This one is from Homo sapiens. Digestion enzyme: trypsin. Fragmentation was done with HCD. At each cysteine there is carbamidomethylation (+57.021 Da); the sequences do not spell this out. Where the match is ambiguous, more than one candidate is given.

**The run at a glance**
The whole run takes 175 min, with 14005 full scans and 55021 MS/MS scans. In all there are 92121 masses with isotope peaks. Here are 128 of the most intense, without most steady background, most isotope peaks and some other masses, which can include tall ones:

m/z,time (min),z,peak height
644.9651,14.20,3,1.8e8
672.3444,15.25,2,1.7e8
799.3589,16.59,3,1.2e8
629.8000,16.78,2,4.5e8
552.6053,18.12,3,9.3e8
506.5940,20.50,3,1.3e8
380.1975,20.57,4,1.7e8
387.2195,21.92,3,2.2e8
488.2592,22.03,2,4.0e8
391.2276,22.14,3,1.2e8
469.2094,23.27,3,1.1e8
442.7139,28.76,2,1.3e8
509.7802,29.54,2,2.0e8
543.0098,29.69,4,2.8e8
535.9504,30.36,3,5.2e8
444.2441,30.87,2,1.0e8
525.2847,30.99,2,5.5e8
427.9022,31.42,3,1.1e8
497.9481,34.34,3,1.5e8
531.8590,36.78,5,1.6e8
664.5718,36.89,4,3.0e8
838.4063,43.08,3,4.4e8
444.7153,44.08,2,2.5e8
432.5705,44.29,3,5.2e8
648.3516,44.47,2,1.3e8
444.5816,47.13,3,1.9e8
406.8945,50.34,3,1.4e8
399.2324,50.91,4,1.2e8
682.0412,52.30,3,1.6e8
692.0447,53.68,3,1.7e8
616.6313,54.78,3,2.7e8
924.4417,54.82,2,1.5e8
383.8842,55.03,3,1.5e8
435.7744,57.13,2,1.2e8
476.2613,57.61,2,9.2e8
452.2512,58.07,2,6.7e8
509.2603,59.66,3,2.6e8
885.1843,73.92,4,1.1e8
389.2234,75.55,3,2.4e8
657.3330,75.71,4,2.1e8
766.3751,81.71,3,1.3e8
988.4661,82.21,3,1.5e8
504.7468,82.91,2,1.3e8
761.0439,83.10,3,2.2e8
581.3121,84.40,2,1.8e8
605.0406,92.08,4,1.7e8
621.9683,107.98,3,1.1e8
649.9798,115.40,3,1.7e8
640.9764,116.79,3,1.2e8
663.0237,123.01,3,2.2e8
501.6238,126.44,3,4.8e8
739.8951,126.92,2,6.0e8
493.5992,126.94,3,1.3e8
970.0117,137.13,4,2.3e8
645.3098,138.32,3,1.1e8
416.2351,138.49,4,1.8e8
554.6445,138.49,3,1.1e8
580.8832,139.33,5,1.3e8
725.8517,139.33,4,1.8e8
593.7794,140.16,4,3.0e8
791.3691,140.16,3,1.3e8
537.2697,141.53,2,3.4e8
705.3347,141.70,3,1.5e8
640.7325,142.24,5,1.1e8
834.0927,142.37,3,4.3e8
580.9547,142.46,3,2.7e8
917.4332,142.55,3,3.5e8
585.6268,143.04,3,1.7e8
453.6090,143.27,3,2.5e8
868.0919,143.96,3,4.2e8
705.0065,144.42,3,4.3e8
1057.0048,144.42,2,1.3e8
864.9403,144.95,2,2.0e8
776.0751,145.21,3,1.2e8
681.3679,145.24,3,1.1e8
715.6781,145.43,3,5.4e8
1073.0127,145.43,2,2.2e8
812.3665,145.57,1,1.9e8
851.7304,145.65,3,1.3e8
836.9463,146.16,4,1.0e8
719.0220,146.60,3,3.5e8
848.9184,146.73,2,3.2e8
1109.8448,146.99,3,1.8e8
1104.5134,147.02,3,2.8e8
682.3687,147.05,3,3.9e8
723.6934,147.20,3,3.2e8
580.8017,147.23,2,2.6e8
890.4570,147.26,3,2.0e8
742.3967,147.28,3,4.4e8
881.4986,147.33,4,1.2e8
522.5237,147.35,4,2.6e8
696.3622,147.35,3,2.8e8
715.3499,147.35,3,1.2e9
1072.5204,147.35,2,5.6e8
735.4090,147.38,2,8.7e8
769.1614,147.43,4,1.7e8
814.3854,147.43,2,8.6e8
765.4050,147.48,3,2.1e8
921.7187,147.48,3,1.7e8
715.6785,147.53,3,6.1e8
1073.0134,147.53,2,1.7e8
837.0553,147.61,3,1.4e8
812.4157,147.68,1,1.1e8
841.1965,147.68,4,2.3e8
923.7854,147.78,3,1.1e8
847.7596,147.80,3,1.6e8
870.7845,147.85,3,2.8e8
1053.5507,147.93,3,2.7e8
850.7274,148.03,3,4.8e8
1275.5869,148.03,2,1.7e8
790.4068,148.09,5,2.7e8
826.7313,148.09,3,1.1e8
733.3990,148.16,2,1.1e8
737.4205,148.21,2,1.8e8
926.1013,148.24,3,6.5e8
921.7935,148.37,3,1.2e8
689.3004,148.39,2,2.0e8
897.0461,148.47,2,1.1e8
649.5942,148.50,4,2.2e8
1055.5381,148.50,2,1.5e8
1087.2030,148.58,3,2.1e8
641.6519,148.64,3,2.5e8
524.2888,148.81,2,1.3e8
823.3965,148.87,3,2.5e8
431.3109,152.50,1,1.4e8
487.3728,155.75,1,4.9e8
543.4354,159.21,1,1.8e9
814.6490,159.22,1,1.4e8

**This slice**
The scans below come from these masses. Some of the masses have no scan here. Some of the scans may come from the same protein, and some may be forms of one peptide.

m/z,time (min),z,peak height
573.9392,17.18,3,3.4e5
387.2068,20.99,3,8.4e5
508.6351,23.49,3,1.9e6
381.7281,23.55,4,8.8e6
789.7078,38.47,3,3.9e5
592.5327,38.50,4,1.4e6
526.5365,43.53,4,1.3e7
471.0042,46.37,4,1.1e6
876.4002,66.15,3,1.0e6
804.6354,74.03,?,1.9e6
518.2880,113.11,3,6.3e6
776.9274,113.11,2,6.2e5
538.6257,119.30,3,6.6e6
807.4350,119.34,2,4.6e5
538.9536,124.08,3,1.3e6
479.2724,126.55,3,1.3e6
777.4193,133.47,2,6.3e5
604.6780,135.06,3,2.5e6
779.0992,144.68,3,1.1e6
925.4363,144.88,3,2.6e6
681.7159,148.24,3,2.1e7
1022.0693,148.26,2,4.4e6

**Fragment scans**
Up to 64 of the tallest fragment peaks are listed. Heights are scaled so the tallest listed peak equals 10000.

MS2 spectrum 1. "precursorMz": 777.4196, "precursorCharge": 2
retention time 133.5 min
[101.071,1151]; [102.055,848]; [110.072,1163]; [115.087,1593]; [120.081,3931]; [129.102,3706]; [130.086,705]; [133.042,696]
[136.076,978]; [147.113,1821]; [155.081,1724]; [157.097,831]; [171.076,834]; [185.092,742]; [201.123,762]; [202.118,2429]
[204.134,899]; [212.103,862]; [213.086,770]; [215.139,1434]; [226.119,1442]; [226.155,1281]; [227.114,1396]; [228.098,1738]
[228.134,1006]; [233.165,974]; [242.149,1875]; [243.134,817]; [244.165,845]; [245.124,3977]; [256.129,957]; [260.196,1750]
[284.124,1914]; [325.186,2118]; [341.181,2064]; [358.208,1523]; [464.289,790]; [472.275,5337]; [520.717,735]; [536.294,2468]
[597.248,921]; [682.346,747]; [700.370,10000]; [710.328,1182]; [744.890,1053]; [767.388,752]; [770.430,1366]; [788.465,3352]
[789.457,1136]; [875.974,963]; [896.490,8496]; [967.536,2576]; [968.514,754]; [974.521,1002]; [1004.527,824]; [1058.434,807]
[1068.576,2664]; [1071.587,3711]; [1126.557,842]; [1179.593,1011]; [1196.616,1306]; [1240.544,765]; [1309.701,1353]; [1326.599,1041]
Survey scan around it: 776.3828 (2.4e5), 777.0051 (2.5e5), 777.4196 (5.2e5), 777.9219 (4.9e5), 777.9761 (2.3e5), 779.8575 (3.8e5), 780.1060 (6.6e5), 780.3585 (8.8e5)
Peak assignments: 147.113 y1 +K, 260.196 y2 +L, 472.275 y4 +PD, 700.370 y6 +PM, 896.490 y8 +PV, 967.536 y9 +A, 1068.576 y10 +T, 245.124 b2 +SR[+0.9840], 358.208 b3 +L, 129.102 y1-H2O, 130.086 y1-NH3, 227.114 b2-H2O, 228.098 b2-NH3, 341.181 b3-NH3, 185.092 int PD-CO, 213.086 int PD, 242.149 int LQ, 101.071 imm Q
Ranked matches:
- SR[+0.9840]LQTAPVPMPDLK (prob. 0.90)
From: Microtubule-associated protein tau (MAPT, P10636)

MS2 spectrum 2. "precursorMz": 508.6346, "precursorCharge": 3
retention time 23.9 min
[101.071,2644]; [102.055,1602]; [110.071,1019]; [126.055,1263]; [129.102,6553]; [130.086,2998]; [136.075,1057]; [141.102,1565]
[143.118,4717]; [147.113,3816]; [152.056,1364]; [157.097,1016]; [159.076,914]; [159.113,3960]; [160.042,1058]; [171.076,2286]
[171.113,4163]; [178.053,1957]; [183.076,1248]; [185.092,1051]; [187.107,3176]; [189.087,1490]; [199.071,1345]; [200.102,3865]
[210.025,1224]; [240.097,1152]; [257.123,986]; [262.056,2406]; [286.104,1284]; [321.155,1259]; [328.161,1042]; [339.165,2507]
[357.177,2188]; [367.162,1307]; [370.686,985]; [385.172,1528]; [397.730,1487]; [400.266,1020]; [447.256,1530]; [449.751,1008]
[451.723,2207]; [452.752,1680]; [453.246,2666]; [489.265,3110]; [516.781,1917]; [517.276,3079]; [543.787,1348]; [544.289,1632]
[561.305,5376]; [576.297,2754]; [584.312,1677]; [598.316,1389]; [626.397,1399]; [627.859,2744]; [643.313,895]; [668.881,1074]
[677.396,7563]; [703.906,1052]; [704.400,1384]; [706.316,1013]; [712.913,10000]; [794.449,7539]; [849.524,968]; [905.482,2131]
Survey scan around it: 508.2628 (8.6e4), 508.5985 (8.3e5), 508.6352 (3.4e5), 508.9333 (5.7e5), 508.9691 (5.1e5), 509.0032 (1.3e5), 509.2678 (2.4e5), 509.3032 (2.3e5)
Peak assignments: 147.113 y1 +K, 489.265 y5, 576.297 y6 +S, 449.751 y9 2+ +PPK, 627.859 y12 2+ +VRT, 677.396 y13 2+ +V, 712.913 y14 2+ +A, 171.113 b2 +VA, 626.397 b6, 129.102 y1-H2O, 130.086 y1-NH3, 668.881 y13-NH3 2+, 703.906 y14-H2O 2+, 143.118 a2
Ranked matches:
- VAVVRTPPKSPSSAK (prob. 0.99)
From: Microtubule-associated protein tau (MAPT, P10636)

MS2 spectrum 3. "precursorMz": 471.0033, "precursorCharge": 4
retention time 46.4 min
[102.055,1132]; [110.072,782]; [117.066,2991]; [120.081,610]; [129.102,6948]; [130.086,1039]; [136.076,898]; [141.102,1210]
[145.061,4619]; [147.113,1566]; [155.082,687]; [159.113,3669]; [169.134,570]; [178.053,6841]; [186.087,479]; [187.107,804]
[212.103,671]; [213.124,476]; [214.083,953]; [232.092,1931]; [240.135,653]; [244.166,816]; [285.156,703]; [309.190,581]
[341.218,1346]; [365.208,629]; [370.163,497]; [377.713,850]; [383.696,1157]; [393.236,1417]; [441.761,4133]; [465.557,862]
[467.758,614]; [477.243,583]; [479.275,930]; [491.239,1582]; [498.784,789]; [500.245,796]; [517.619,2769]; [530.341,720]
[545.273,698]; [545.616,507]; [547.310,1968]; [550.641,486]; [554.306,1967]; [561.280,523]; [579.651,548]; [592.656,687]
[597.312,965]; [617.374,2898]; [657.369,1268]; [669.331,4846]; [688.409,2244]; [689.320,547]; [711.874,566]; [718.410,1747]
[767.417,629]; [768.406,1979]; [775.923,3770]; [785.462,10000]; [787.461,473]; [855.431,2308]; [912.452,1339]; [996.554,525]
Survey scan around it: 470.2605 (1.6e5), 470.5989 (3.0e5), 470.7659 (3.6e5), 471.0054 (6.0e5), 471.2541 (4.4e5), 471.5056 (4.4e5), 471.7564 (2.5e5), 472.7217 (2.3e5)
Peak assignments: 147.113 y1 +K, 530.341 y4 +NLR, 617.374 y5 +S, 309.190 y5 2+, 688.409 y6 +A, 785.462 y7 +P, 393.236 y7 2+, 441.761 y8 2+ +P, 996.554 y10 +GG, 498.784 y10 2+, 547.310 y11 2+ +P, 365.208 y11 3+, 718.410 y14 2+ +SRV, 479.275 y14 3+, 775.923 y15 2+ +D, 517.619 y15 3+, 550.641 y16 3+ +V, 579.651 y17 3+ +S, 145.061 b2 +SG, 232.092 b3 +S, 689.320 b7, 500.245 b11 2+, 129.102 y1-H2O, 130.086 y1-NH3, 767.417 y15-NH3 2+, 214.083 b3-H2O, 491.239 b11-H2O 2+, 117.066 a2, 155.082 int PG, 159.113 int SV-CO, 187.107 int SV, 212.103 int PGG, 477.243 int PGGPPA
Ranked matches:
- SGSVDSRVPGGPPASNLRK (prob. 0.99)
From: Neuron navigator 1 (NAV1, Q8NEY1)

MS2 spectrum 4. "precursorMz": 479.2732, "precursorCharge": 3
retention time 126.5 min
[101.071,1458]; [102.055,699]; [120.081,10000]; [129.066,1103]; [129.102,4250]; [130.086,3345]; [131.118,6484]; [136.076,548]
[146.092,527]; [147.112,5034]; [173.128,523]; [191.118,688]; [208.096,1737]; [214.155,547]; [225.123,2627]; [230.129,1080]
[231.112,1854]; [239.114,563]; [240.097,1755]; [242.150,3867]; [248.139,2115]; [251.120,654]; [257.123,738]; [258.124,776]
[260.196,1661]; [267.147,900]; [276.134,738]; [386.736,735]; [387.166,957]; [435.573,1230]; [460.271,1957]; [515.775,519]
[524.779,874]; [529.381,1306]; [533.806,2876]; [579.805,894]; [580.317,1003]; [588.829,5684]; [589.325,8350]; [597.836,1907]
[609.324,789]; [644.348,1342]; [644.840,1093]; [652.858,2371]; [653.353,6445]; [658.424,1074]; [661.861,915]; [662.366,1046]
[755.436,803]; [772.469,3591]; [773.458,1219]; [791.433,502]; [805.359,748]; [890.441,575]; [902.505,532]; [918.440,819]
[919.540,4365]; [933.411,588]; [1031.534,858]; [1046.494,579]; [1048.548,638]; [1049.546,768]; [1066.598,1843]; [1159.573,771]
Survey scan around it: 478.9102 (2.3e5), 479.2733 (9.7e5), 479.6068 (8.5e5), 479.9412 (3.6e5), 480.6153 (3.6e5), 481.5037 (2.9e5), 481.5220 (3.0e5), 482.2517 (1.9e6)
Peak assignments: 147.112 y1 +K, 260.196 y2 +L, 529.381 y4 +RI, 658.424 y5 +E, 772.469 y6 +N, 386.736 y6 2+, 919.540 y7 +F, 460.271 y7 2+, 1066.598 y8 +F, 533.806 y8 2+, 597.836 y9 2+ +Q, 661.861 y10 2+ +Q, 242.150 b2 +LQ, 129.102 y1-H2O, 130.086 y1-NH3, 755.436 y6-NH3, 902.505 y7-NH3, 588.829 y9-H2O 2+, 589.325 y9-NH3 2+, 652.858 y10-H2O 2+, 653.353 y10-NH3 2+, 225.123 b2-NH3, 1046.494 b8-NH3, 1159.573 b9-NH3, 579.805 b9-H2O 2+, 214.155 a2, 248.139 int QF-CO, 257.123 int QQ, 276.134 int QF, 101.071 imm Q, 102.055 imm E, 120.081 imm F, 662.366 y10 2+ iso1
Ranked matches:
- LQQFFNERILK (prob. 0.99)
From: Unconventional myosin-VI (MYO6, Q9UM54)

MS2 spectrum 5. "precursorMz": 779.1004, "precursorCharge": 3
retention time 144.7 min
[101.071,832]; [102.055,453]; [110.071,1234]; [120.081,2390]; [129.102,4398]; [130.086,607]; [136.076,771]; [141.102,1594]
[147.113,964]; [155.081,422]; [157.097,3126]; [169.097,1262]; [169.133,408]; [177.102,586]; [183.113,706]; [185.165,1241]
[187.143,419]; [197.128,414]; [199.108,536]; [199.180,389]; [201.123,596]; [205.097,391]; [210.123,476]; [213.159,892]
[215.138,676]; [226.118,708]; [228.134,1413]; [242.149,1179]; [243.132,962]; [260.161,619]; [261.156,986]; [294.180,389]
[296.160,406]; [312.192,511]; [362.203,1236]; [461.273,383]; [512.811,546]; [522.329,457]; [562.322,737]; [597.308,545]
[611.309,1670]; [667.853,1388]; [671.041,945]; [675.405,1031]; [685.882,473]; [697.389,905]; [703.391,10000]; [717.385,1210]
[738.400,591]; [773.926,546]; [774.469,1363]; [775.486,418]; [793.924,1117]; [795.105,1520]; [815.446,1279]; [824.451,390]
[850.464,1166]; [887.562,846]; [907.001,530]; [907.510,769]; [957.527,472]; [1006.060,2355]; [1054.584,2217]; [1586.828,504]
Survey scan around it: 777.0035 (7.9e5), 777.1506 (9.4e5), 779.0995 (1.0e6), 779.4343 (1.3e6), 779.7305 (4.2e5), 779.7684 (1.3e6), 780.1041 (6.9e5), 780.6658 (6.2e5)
Peak assignments: 147.113 y1 +K, 261.156 y2 +N, 362.203 y3 +T, 461.273 y4 +V, 562.322 y5 +T, 675.405 y6 +L, 774.469 y7 +V, 887.562 y8 +L, 512.811 y9 2+ +H, 685.882 y13 2+, 1586.828 y15 +TD, 793.924 y15 2+, 850.464 y16 2+ +I, 907.001 y17 2+ +L, 957.527 y18 2+ +T, 1006.060 y19 2+ +P, 1054.584 y20 2+ +P, 703.391 y20 3+, 157.097 b2 +GV, 228.134 b3 +A, 130.086 y1-NH3, 210.123 b3-H2O, 129.102 a2, 294.180 int PTL-H2O, 296.160 int PPT, 312.192 int PTL, 522.329 int PPTLI, 110.071 imm H, 907.510 y17 2+ iso1
Ranked matches:
- GVAPPTLITDSTGTHLVLTVTNK (prob. 0.99)
From: Myocardin-related transcription factor A (MRTFA, Q969V6)

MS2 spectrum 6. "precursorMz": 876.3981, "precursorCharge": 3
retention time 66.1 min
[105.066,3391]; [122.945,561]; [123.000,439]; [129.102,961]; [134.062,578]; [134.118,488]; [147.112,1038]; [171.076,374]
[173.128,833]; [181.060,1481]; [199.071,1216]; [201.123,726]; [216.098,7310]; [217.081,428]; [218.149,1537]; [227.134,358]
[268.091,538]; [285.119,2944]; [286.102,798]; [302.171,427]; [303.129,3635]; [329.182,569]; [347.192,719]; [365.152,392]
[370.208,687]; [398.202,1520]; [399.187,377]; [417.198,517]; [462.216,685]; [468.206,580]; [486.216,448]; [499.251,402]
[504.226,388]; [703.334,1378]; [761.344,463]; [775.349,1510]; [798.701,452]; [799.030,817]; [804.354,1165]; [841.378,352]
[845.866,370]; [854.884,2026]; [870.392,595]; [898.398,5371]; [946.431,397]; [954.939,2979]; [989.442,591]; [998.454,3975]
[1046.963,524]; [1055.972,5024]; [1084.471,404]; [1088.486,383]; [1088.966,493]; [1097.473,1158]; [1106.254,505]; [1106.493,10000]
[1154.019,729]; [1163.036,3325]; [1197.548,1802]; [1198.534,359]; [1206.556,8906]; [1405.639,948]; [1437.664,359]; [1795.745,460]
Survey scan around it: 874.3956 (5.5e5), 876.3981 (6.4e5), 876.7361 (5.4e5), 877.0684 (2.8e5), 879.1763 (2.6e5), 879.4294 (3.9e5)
Peak assignments: 147.112 y1 +K, 218.149 y2 +A, 347.192 y3 +E, 462.216 y4 +D, 775.349 y7 +PSE, 1405.639 y13, 703.334 y13 2+, 804.354 y15 2+ +SD, 854.884 y16 2+ +T, 898.398 y17 2+ +S, 954.939 y18 2+ +L, 998.454 y19 2+ +S, 1055.972 y20 2+ +N[+0.9840], 1106.493 y21 2+ +T, 1163.036 y22 2+ +L, 1206.556 y23 2+ +S, 216.098 b2 +SQ, 303.129 b3 +S, 129.102 y1-H2O, 201.123 y2-NH3, 329.182 y3-H2O, 946.431 y18-NH3 2+, 989.442 y19-H2O 2+, 1046.963 y20-H2O 2+, 1154.019 y22-H2O 2+, 1197.548 y23-H2O 2+, 199.071 b2-NH3, 285.119 b3-H2O, 286.102 b3-NH3, 398.202 b4-H2O, 399.187 b4-NH3, 499.251 b5-H2O, 870.392 precursor-H2O 3+, 217.081 int TN[+0.9840], 302.171 int SLT, 417.198 int SLTN[+0.9840]
Ranked matches:
- SQSLTN[+0.9840]SLSTSDTSQRGTPSEDEAK (prob. 0.99)
From: Synapsin-3 (SYN3, O14994)

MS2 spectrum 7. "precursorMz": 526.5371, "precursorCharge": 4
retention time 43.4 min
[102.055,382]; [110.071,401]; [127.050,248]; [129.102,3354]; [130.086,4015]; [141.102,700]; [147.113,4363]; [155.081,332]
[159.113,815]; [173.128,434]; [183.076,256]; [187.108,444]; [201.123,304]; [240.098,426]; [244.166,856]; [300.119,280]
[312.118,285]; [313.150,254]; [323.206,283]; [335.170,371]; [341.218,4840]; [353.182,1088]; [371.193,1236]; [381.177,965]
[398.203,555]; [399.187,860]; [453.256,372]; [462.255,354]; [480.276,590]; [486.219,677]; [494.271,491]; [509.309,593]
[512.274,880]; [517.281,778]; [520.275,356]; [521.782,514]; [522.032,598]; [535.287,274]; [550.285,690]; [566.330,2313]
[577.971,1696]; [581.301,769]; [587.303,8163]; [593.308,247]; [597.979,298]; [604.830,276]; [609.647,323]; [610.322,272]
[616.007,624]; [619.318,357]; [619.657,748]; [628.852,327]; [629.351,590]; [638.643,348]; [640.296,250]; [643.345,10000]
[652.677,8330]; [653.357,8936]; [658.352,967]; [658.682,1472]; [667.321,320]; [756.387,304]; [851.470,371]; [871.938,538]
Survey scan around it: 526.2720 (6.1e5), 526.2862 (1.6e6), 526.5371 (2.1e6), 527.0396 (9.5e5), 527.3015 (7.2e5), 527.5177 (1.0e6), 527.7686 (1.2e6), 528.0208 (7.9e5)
Peak assignments: -
Ranked matches: not identified

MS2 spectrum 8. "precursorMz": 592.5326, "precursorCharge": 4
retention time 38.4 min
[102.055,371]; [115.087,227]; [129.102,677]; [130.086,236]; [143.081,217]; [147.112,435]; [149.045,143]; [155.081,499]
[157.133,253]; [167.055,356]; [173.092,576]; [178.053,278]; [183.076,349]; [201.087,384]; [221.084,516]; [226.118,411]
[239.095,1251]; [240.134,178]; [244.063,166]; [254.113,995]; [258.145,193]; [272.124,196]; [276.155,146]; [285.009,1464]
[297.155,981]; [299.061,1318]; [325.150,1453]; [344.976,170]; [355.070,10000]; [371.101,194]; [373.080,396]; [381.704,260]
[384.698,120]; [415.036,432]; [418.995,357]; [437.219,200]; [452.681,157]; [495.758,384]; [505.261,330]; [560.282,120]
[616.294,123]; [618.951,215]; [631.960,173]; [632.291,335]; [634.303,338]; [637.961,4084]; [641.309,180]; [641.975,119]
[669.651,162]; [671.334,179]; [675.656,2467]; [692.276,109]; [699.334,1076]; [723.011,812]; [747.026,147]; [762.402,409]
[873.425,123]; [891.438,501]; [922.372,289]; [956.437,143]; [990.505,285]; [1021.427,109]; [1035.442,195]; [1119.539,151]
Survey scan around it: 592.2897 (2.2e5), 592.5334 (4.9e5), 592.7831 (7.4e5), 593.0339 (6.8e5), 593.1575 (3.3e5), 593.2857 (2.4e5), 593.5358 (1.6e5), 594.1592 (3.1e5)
Peak assignments: 147.112 y1 +K, 276.155 y2 +E, 505.261 y4 +TQ, 634.303 y5 +E, 762.402 y6 +K, 381.704 y6 2+, 891.438 y7 +E, 990.505 y8 +V, 495.758 y8 2+, 560.282 y9 2+ +E, 618.951 y16 3+, 956.437 y17 2+ +G, 637.961 y17 3+, 675.656 y18 3+ +L, 699.334 y19 3+ +A, 723.011 y20 3+ +A, 201.087 b2 +EA, 272.124 b3 +A, 129.102 y1-H2O, 130.086 y1-NH3, 258.145 y2-H2O, 616.294 y5-H2O, 873.425 y7-H2O, 437.219 y7-H2O 2+, 183.076 b2-H2O, 254.113 b3-H2O, 325.150 b4-H2O, 102.055 a1, 173.092 a2, 115.087 int AA-CO, 143.081 int AA
Ranked matches:
- EAAALGSRGSCSTEVEKETQEK (prob. 0.99)
From: V-type proton ATPase subunit G 1 (ATP6V1G1, O75348)

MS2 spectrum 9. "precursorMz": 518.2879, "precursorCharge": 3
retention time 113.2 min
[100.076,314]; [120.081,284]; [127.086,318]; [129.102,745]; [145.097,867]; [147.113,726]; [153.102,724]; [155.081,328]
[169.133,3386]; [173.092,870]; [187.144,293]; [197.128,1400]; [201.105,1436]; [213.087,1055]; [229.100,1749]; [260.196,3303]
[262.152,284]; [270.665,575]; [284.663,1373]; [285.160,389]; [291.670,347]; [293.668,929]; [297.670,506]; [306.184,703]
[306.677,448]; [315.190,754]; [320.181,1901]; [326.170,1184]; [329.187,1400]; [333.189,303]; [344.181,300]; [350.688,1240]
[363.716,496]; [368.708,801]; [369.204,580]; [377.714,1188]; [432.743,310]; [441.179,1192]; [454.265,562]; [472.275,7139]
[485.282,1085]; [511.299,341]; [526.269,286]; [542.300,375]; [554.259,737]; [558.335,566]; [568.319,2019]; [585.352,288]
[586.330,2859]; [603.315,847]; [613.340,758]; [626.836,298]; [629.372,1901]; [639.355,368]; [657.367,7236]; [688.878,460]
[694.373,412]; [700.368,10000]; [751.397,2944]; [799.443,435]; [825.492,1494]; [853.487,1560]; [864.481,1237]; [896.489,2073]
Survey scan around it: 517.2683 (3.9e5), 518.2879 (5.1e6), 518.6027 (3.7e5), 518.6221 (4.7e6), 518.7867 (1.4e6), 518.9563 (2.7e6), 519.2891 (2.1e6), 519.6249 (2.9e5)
Relative to scan 1, this peptide measures about 0.98 Da lighter. The peaks in common include that scan's y1, y2, y4, y6 and y8.
Peak assignments: 147.113 y1 +K, 260.196 y2 +L, 472.275 y4 +PD, 603.315 y5 +M, 700.368 y6 +P, 350.688 y6 2+, 799.443 y7 +V, 896.489 y8 +P, 485.282 b4, 586.330 b5 +T, 293.668 b5 2+, 657.367 b6 +A, 329.187 b6 2+, 377.714 b7 2+ +P, 853.487 b8 +V, 129.102 y1-H2O, 454.265 y4-H2O, 568.319 b5-H2O, 284.663 b5-H2O 2+, 639.355 b6-H2O, 320.181 b6-H2O 2+, 368.708 b7-H2O 2+, 369.204 b7-NH3 2+, 558.335 a5, 629.372 a6, 825.492 a8, 145.097 int TA-CO, 155.081 int TA-H2O, 169.133 int PV-CO, 173.092 int TA, 197.128 int PV, 201.105 int PM-CO, 213.087 int PD, 229.100 int PM, 326.170 int PDL, 441.179 int PMPD, 554.259 int PMPDL
Ranked matches:
- SRLQTAPVPMPDLK (prob. 0.99)
From: Microtubule-associated protein tau (MAPT, P10636)

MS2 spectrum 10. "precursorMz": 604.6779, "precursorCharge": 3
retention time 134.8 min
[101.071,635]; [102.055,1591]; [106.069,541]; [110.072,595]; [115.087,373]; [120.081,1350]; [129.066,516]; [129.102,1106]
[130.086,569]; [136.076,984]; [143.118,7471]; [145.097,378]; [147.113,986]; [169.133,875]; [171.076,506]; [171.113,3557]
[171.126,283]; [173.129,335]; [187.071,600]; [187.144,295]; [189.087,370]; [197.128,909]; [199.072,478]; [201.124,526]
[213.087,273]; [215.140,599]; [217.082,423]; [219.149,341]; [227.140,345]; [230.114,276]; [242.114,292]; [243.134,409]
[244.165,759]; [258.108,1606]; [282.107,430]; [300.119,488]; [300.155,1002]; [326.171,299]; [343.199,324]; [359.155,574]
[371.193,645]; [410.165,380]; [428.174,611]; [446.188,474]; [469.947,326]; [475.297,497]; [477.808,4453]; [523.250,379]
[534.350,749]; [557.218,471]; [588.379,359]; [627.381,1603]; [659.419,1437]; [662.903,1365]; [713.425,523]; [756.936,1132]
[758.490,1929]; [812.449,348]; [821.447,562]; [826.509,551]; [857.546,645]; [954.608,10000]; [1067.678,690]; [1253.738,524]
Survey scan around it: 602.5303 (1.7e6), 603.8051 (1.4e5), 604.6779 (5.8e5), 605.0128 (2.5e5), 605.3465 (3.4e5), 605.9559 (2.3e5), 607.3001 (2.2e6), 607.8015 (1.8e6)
Peak assignments: 147.113 y1 +K, 475.297 y4 +RTA, 588.379 y5 +I, 659.419 y6 +A, 758.490 y7 +V, 857.546 y8 +V, 954.608 y9 +P, 477.808 y9 2+, 534.350 y10 2+ +I, 627.381 y12 2+ +GE, 662.903 y13 2+ +A, 713.425 y14 2+ +T, 756.936 y15 2+ +S, 171.113 b2 +GL, 300.155 b3 +E, 129.102 y1-H2O, 130.086 y1-NH3, 201.124 y2-NH3, 812.449 y16-H2O 2+, 143.118 a2, 101.071 int AG-CO, 129.066 int AG, 169.133 int PV-CO, 171.076 int ST-H2O, 187.071 int GE, 189.087 int ST, 197.128 int PV, 199.072 int ES-H2O, 215.140 int LE-CO, 217.082 int ES, 230.114 int TAG, 243.134 int LE, 258.108 int AGE, 359.155 int TAGE, 371.193 int AGEI, 102.055 imm E
Ranked matches:
- GLESTAGEIPVVAIRTAK (prob. 0.99)
From: Protein disulfide-isomerase A3 (PDIA3, P30101)

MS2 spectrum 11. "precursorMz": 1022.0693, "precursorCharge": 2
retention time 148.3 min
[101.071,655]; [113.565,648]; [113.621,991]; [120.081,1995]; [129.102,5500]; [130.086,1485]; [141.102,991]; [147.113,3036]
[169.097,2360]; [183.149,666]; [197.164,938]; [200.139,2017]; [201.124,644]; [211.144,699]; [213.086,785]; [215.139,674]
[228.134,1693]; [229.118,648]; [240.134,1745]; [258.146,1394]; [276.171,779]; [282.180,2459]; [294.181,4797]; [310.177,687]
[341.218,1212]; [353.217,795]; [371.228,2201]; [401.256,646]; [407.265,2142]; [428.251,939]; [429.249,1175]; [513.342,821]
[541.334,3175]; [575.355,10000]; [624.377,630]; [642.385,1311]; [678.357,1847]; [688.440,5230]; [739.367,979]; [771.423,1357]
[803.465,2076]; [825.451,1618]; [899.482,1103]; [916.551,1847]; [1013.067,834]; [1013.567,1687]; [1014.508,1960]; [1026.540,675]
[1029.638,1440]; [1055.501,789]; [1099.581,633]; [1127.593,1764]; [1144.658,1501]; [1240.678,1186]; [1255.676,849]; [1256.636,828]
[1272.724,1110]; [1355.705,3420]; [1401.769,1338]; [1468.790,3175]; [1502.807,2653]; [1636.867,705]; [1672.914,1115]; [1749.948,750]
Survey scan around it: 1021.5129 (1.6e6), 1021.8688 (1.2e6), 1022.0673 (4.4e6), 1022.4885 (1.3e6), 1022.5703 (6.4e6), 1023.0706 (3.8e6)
Peak assignments: 147.113 y1 +K, 294.181 y2 +F, 407.265 y3 +L, 575.355 y5 +PA, 688.440 y6 +L, 803.465 y7 +D, 916.551 y8 +I, 1029.638 y9 +I, 1144.658 y10 +D, 1272.724 y11 +Q, 1401.769 y12 +E, 1502.807 y13 +T, 1672.914 y15 +GL, 258.146 b2 +KE, 371.228 b3 +L, 428.251 b4 +G, 541.334 b5 +L, 642.385 b6 +T, 771.423 b7 +E, 899.482 b8 +Q, 1014.508 b9 +D, 1127.593 b10 +I, 1240.678 b11 +I, 1355.705 b12 +D, 678.357 b12 2+, 1468.790 b13 +L, 1636.867 b15 +PA, 1749.948 b16 +L, 129.102 y1-H2O, 130.086 y1-NH3, 276.171 y2-H2O, 240.134 b2-H2O, 353.217 b3-H2O, 624.377 b6-H2O, 513.342 a5, 1013.067 precursor-H2O 2+, 1013.567 precursor-NH3 2+, 141.102 int PA-CO, 169.097 int PA, 183.149 int LP-CO, 201.124 int DI-CO, 211.144 int LP, 215.139 int LT, 229.118 int DI, 282.180 int LPA, 429.249 int PALF, 101.071 imm Q, 120.081 imm F
Ranked matches:
- KELGLTEQDIIDLPALFK (prob. 0.99)
From: Protein-arginine deiminase type-2 (PADI2, Q9Y2J8)
Probably co-isolated: NIILEEGKEILVGDVGQTVDDPYATFVK (3+, m/z 1021.53): 228.134 b2, 341.218 b3, 825.451 y7, 1026.540 b9, 1055.501 y9

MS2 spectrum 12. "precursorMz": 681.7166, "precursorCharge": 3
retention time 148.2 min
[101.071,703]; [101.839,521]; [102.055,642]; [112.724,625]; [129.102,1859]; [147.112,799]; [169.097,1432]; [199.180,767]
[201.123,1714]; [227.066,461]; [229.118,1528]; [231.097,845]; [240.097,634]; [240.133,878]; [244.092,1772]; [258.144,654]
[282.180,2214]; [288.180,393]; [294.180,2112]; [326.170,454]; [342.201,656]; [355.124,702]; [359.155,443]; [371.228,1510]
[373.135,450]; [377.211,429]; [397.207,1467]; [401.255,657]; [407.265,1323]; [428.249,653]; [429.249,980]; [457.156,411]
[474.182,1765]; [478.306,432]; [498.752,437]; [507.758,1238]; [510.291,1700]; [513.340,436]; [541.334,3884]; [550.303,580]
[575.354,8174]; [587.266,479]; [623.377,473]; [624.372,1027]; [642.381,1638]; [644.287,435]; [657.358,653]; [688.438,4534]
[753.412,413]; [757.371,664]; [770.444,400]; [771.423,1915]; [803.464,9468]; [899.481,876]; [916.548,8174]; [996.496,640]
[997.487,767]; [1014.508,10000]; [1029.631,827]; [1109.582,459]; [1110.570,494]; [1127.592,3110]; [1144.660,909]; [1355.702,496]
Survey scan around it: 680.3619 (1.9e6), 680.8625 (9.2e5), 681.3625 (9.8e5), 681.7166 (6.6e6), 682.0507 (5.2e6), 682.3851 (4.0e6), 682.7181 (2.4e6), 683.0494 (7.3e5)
Same neutral mass as scan 11, in a different charge state and at about the same time. Recurring here: that scan's y2, y3, y5, y6, y7, y8, y9 and y10.
Peak assignments: 147.112 y1 +K, 294.180 y2 +F, 407.265 y3 +L, 478.306 y4 +A, 575.354 y5 +P, 288.180 y5 2+, 688.438 y6 +L, 803.464 y7 +D, 916.548 y8 +I, 1029.631 y9 +I, 1144.660 y10 +D, 258.144 b2 +KE, 371.228 b3 +L, 428.249 b4 +G, 541.334 b5 +L, 642.381 b6 +T, 771.423 b7 +E, 899.481 b8 +Q, 1014.508 b9 +D, 507.758 b9 2+, 1127.592 b10 +I, 1355.702 b12 +ID, 129.102 y1-H2O, 240.133 b2-H2O, 624.372 b6-H2O, 753.412 b7-H2O, 377.211 b7-H2O 2+, 996.496 b9-H2O, 997.487 b9-NH3, 498.752 b9-H2O 2+, 1109.582 b10-H2O, 1110.570 b10-NH3, 513.340 a5, 169.097 int PA, 201.123 int DI-CO, 229.118 int DI, 231.097 int TE, 244.092 int QD, 282.180 int LPA, 326.170 int DLP, 342.201 int DII, 355.124 int EQD-H2O, 359.155 int TEQ, 373.135 int EQD, 397.207 int DLPA, 429.249 int PALF, 474.182 int TEQD, 101.071 imm Q, 102.055 imm E
Ranked matches:
- KELGLTEQDIIDLPALFK (prob. 0.99)
From: Protein-arginine deiminase type-2 (PADI2, Q9Y2J8)

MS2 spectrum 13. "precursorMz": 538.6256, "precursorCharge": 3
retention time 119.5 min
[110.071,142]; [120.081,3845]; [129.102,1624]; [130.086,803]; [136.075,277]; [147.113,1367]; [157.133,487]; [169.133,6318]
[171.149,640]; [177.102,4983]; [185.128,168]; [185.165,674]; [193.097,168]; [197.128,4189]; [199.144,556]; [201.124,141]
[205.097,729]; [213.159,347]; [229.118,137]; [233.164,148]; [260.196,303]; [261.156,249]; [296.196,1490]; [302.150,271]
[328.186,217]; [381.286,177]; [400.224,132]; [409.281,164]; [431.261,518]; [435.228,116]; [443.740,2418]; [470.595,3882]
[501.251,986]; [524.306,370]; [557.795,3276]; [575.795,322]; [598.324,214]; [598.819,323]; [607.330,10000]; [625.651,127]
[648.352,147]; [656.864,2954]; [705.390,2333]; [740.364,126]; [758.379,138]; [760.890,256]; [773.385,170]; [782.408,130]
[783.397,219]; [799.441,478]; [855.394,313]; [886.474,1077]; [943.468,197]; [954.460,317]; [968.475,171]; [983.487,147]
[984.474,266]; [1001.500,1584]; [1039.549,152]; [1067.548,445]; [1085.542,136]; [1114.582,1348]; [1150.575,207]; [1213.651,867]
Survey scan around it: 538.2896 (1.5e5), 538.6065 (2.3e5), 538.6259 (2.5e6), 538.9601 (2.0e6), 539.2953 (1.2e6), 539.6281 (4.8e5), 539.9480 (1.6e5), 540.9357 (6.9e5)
Peak assignments: 147.113 y1 +K, 260.196 y2 +L, 431.261 y4 +GN, 799.441 y7 +PRD, 400.224 y7 2+, 886.474 y8 +S, 443.740 y8 2+, 1001.500 y9 +D, 501.251 y9 2+, 1114.582 y10 +L, 557.795 y10 2+, 1213.651 y11 +V, 607.330 y11 2+, 656.864 y12 2+ +V, 705.390 y13 2+ +P, 470.595 y13 3+, 205.097 b2 +GF, 302.150 b3 +P, 129.102 y1-H2O, 130.086 y1-NH3, 782.408 y7-NH3, 435.228 y8-NH3 2+, 983.487 y9-H2O, 984.474 y9-NH3, 598.324 y11-H2O 2+, 598.819 y11-NH3 2+, 648.352 y12-NH3 2+, 177.102 a2, 169.133 int PV-CO, 171.149 int VV-CO, 185.165 int VL-CO, 197.128 int PV, 199.144 int VV, 201.124 int LD-CO, 213.159 int VL, 229.118 int LD, 296.196 int PVV, 328.186 int VLD, 409.281 int PVVL, 524.306 int PVVLD, 120.081 imm F
Ranked matches:
- GFPVVLDSPRDGNLK (prob. 0.99)
From: Protein-arginine deiminase type-2 (PADI2, Q9Y2J8)

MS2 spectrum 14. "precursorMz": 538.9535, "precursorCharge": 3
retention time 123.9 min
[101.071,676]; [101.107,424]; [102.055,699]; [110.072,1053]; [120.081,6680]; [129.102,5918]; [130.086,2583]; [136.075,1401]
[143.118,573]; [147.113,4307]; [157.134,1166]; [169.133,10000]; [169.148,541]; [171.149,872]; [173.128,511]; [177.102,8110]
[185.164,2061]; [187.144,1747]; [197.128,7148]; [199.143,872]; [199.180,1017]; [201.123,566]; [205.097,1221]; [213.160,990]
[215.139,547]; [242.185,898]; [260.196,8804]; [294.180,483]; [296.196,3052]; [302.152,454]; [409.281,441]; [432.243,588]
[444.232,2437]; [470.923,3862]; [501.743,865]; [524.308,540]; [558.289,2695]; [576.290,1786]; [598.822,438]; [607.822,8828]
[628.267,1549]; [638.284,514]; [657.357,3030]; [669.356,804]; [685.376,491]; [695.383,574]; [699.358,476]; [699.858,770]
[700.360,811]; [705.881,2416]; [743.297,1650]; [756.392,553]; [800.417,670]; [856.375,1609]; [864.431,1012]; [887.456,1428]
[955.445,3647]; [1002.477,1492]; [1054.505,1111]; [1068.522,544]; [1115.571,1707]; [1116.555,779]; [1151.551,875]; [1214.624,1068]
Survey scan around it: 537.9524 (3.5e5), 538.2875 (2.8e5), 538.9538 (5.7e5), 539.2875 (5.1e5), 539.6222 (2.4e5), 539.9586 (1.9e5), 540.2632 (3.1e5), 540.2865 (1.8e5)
Compared with scan 13, this peptide measures about 0.98 Da heavier. The peaks in common include scan 13's b2, b3, y1 and y2. Shifted by that mass, divided by the ion's charge: scan 13's y4 to 432.243, y7 to 800.417, y8 to 887.456, y8 2+ to 444.232, y9 to 1002.477.
Peak assignments: 147.113 y1 +K, 260.196 y2 +L, 432.243 y4 +GN[+0.9840], 800.417 y7 +PRD, 887.456 y8 +S, 444.232 y8 2+, 1002.477 y9 +D, 501.743 y9 2+, 1115.571 y10 +L, 558.289 y10 2+, 1214.624 y11 +V, 607.822 y11 2+, 657.357 y12 2+ +V, 705.881 y13 2+ +P, 470.923 y13 3+, 205.097 b2 +GF, 302.152 b3 +P, 129.102 y1-H2O, 130.086 y1-NH3, 242.185 y2-H2O, 598.822 y11-H2O 2+, 177.102 a2, 169.133 int PV-CO, 171.149 int VV-CO, 185.164 int VL-CO, 197.128 int PV, 199.143 int VV, 213.160 int VL, 296.196 int PVV, 409.281 int PVVL, 524.308 int PVVLD, 101.107 imm K, 120.081 imm F
Ranked matches:
- GFPVVLDSPRDGN[+0.9840]LK (prob. 0.98)
From: Protein-arginine deiminase type-2 (PADI2, Q9Y2J8)

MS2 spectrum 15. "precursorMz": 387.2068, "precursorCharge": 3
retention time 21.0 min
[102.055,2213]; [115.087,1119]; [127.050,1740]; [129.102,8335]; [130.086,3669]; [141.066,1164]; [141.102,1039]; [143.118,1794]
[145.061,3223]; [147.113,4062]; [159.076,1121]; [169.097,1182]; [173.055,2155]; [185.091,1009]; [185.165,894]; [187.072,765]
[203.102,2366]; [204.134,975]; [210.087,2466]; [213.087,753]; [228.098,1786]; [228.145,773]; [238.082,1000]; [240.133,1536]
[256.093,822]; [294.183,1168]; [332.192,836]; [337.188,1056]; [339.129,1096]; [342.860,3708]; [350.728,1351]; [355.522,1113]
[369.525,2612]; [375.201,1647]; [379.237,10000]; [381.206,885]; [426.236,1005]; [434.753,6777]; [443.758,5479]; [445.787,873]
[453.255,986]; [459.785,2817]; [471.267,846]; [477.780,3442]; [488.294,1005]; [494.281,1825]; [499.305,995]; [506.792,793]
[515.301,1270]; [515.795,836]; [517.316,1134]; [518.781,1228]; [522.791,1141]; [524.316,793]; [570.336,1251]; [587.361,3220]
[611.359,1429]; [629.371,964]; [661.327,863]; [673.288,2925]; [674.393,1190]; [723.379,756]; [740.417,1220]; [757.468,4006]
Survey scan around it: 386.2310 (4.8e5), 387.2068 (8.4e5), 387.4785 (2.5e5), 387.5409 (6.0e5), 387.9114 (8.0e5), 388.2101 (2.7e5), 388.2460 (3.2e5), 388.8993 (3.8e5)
Peak assignments: 147.113 y1 +K, 332.192 y3 +GQ, 488.294 y4 +R, 587.361 y5 +V, 294.183 y5 2+, 350.728 y6 2+ +L, 757.468 y7 +G, 379.237 y7 2+, 443.758 y8 2+ +E, 494.281 y9 2+ +T, 522.791 y10 2+ +G, 173.055 b2 +DG, 129.102 y1-H2O, 130.086 y1-NH3, 471.267 y4-NH3, 570.336 y5-NH3, 434.753 y8-H2O 2+, 256.093 b3-H2O, 145.061 a2, 381.206 precursor-H2O 3+, 141.066 int GT-H2O, 159.076 int GT, 187.072 int EG, 102.055 imm E
Ranked matches:
- DGTEGLVRGQK (prob. 0.99)
From: ATP synthase F(1) complex subunit beta, mitochondrial (ATP5F1B, P06576)

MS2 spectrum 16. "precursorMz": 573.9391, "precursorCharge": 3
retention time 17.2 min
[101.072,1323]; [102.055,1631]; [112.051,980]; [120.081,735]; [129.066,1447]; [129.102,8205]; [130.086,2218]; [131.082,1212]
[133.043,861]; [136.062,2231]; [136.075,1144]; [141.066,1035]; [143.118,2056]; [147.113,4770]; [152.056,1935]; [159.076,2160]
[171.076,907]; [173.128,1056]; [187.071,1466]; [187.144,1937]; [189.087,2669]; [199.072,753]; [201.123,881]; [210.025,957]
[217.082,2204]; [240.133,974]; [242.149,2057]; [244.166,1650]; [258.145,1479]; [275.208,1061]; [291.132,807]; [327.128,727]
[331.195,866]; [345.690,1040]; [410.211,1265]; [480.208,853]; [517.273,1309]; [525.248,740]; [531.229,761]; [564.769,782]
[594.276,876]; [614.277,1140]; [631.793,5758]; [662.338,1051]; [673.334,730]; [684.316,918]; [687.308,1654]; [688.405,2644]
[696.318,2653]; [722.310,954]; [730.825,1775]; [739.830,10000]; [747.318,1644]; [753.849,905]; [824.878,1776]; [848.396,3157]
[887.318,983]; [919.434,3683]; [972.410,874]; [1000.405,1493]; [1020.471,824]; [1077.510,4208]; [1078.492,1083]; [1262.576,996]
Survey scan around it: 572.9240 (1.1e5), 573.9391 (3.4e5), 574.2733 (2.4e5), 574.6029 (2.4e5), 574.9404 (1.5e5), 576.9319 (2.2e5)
Peak assignments: 147.113 y1 +K, 275.208 y2 +K, 662.338 y5 +EEE, 848.396 y7 +GE, 919.434 y8 +A, 1020.471 y9 +T, 1077.510 y10 +G, 1262.576 y12 +GQ, 631.793 y12 2+, 696.318 y13 2+ +E, 739.830 y14 2+ +S, 824.878 y16 2+ +GI, 129.066 b2 +AG, 242.149 b3 +I, 129.102 y1-H2O, 130.086 y1-NH3, 258.145 y4-H2O 2+, 594.276 y11-H2O 2+, 687.308 y13-H2O 2+, 730.825 y14-H2O 2+, 101.072 a2, 131.082 int GT-CO, 141.066 int GT-H2O, 159.076 int GT, 173.128 int IS-CO, 187.071 int EG, 189.087 int SE-CO, 199.072 int SE-H2O, 201.123 int IS, 217.082 int SE, 102.055 imm E
Ranked matches:
- AGISEGQGTAGEEEEKK (prob. 0.99)
From: Density-regulated protein (DENR, O43583)

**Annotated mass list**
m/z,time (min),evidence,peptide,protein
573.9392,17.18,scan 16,AGISEGQGTAGEEEEKK,DENR
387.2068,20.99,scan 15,DGTEGLVRGQK,ATP5F1B
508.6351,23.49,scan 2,VAVVRTPPKSPSSAK,MAPT
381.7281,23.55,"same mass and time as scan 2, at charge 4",VAVVRTPPKSPSSAK,MAPT
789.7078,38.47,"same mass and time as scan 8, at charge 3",EAAALGSRGSCSTEVEKETQEK,ATP6V1G1
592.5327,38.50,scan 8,EAAALGSRGSCSTEVEKETQEK,ATP6V1G1
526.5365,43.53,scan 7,unassigned,-
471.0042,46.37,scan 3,SGSVDSRVPGGPPASNLRK,NAV1
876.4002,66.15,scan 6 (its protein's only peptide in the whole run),SQSLTN[+0.9840]SLSTSDTSQRGTPSEDEAK,SYN3 (rests on one peptide)
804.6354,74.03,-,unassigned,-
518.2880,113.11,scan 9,SRLQTAPVPMPDLK,MAPT
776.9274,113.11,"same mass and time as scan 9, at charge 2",SRLQTAPVPMPDLK,MAPT
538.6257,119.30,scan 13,GFPVVLDSPRDGNLK,PADI2
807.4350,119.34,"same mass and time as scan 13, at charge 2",GFPVVLDSPRDGNLK,PADI2
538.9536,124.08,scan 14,GFPVVLDSPRDGN[+0.9840]LK,PADI2
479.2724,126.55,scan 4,LQQFFNERILK,MYO6
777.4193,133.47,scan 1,SR[+0.9840]LQTAPVPMPDLK,MAPT
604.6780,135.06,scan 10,GLESTAGEIPVVAIRTAK,PDIA3
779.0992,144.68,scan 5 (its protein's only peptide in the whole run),GVAPPTLITDSTGTHLVLTVTNK,MRTFA (rests on one peptide)
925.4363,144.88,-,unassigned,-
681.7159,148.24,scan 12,KELGLTEQDIIDLPALFK,PADI2
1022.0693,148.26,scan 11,KELGLTEQDIIDLPALFK,PADI2

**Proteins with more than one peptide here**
- Scans 1, 2 and 9: 2 peptides of Microtubule-associated protein tau (MAPT, P10636). These scans cover residues 543-571 of its 758 residues.
- Scans 11, 12, 13 and 14: 2 peptides of Protein-arginine deiminase type-2 (PADI2, Q9Y2J8). These scans cover residues 364-378 and 557-574 of its 665 residues.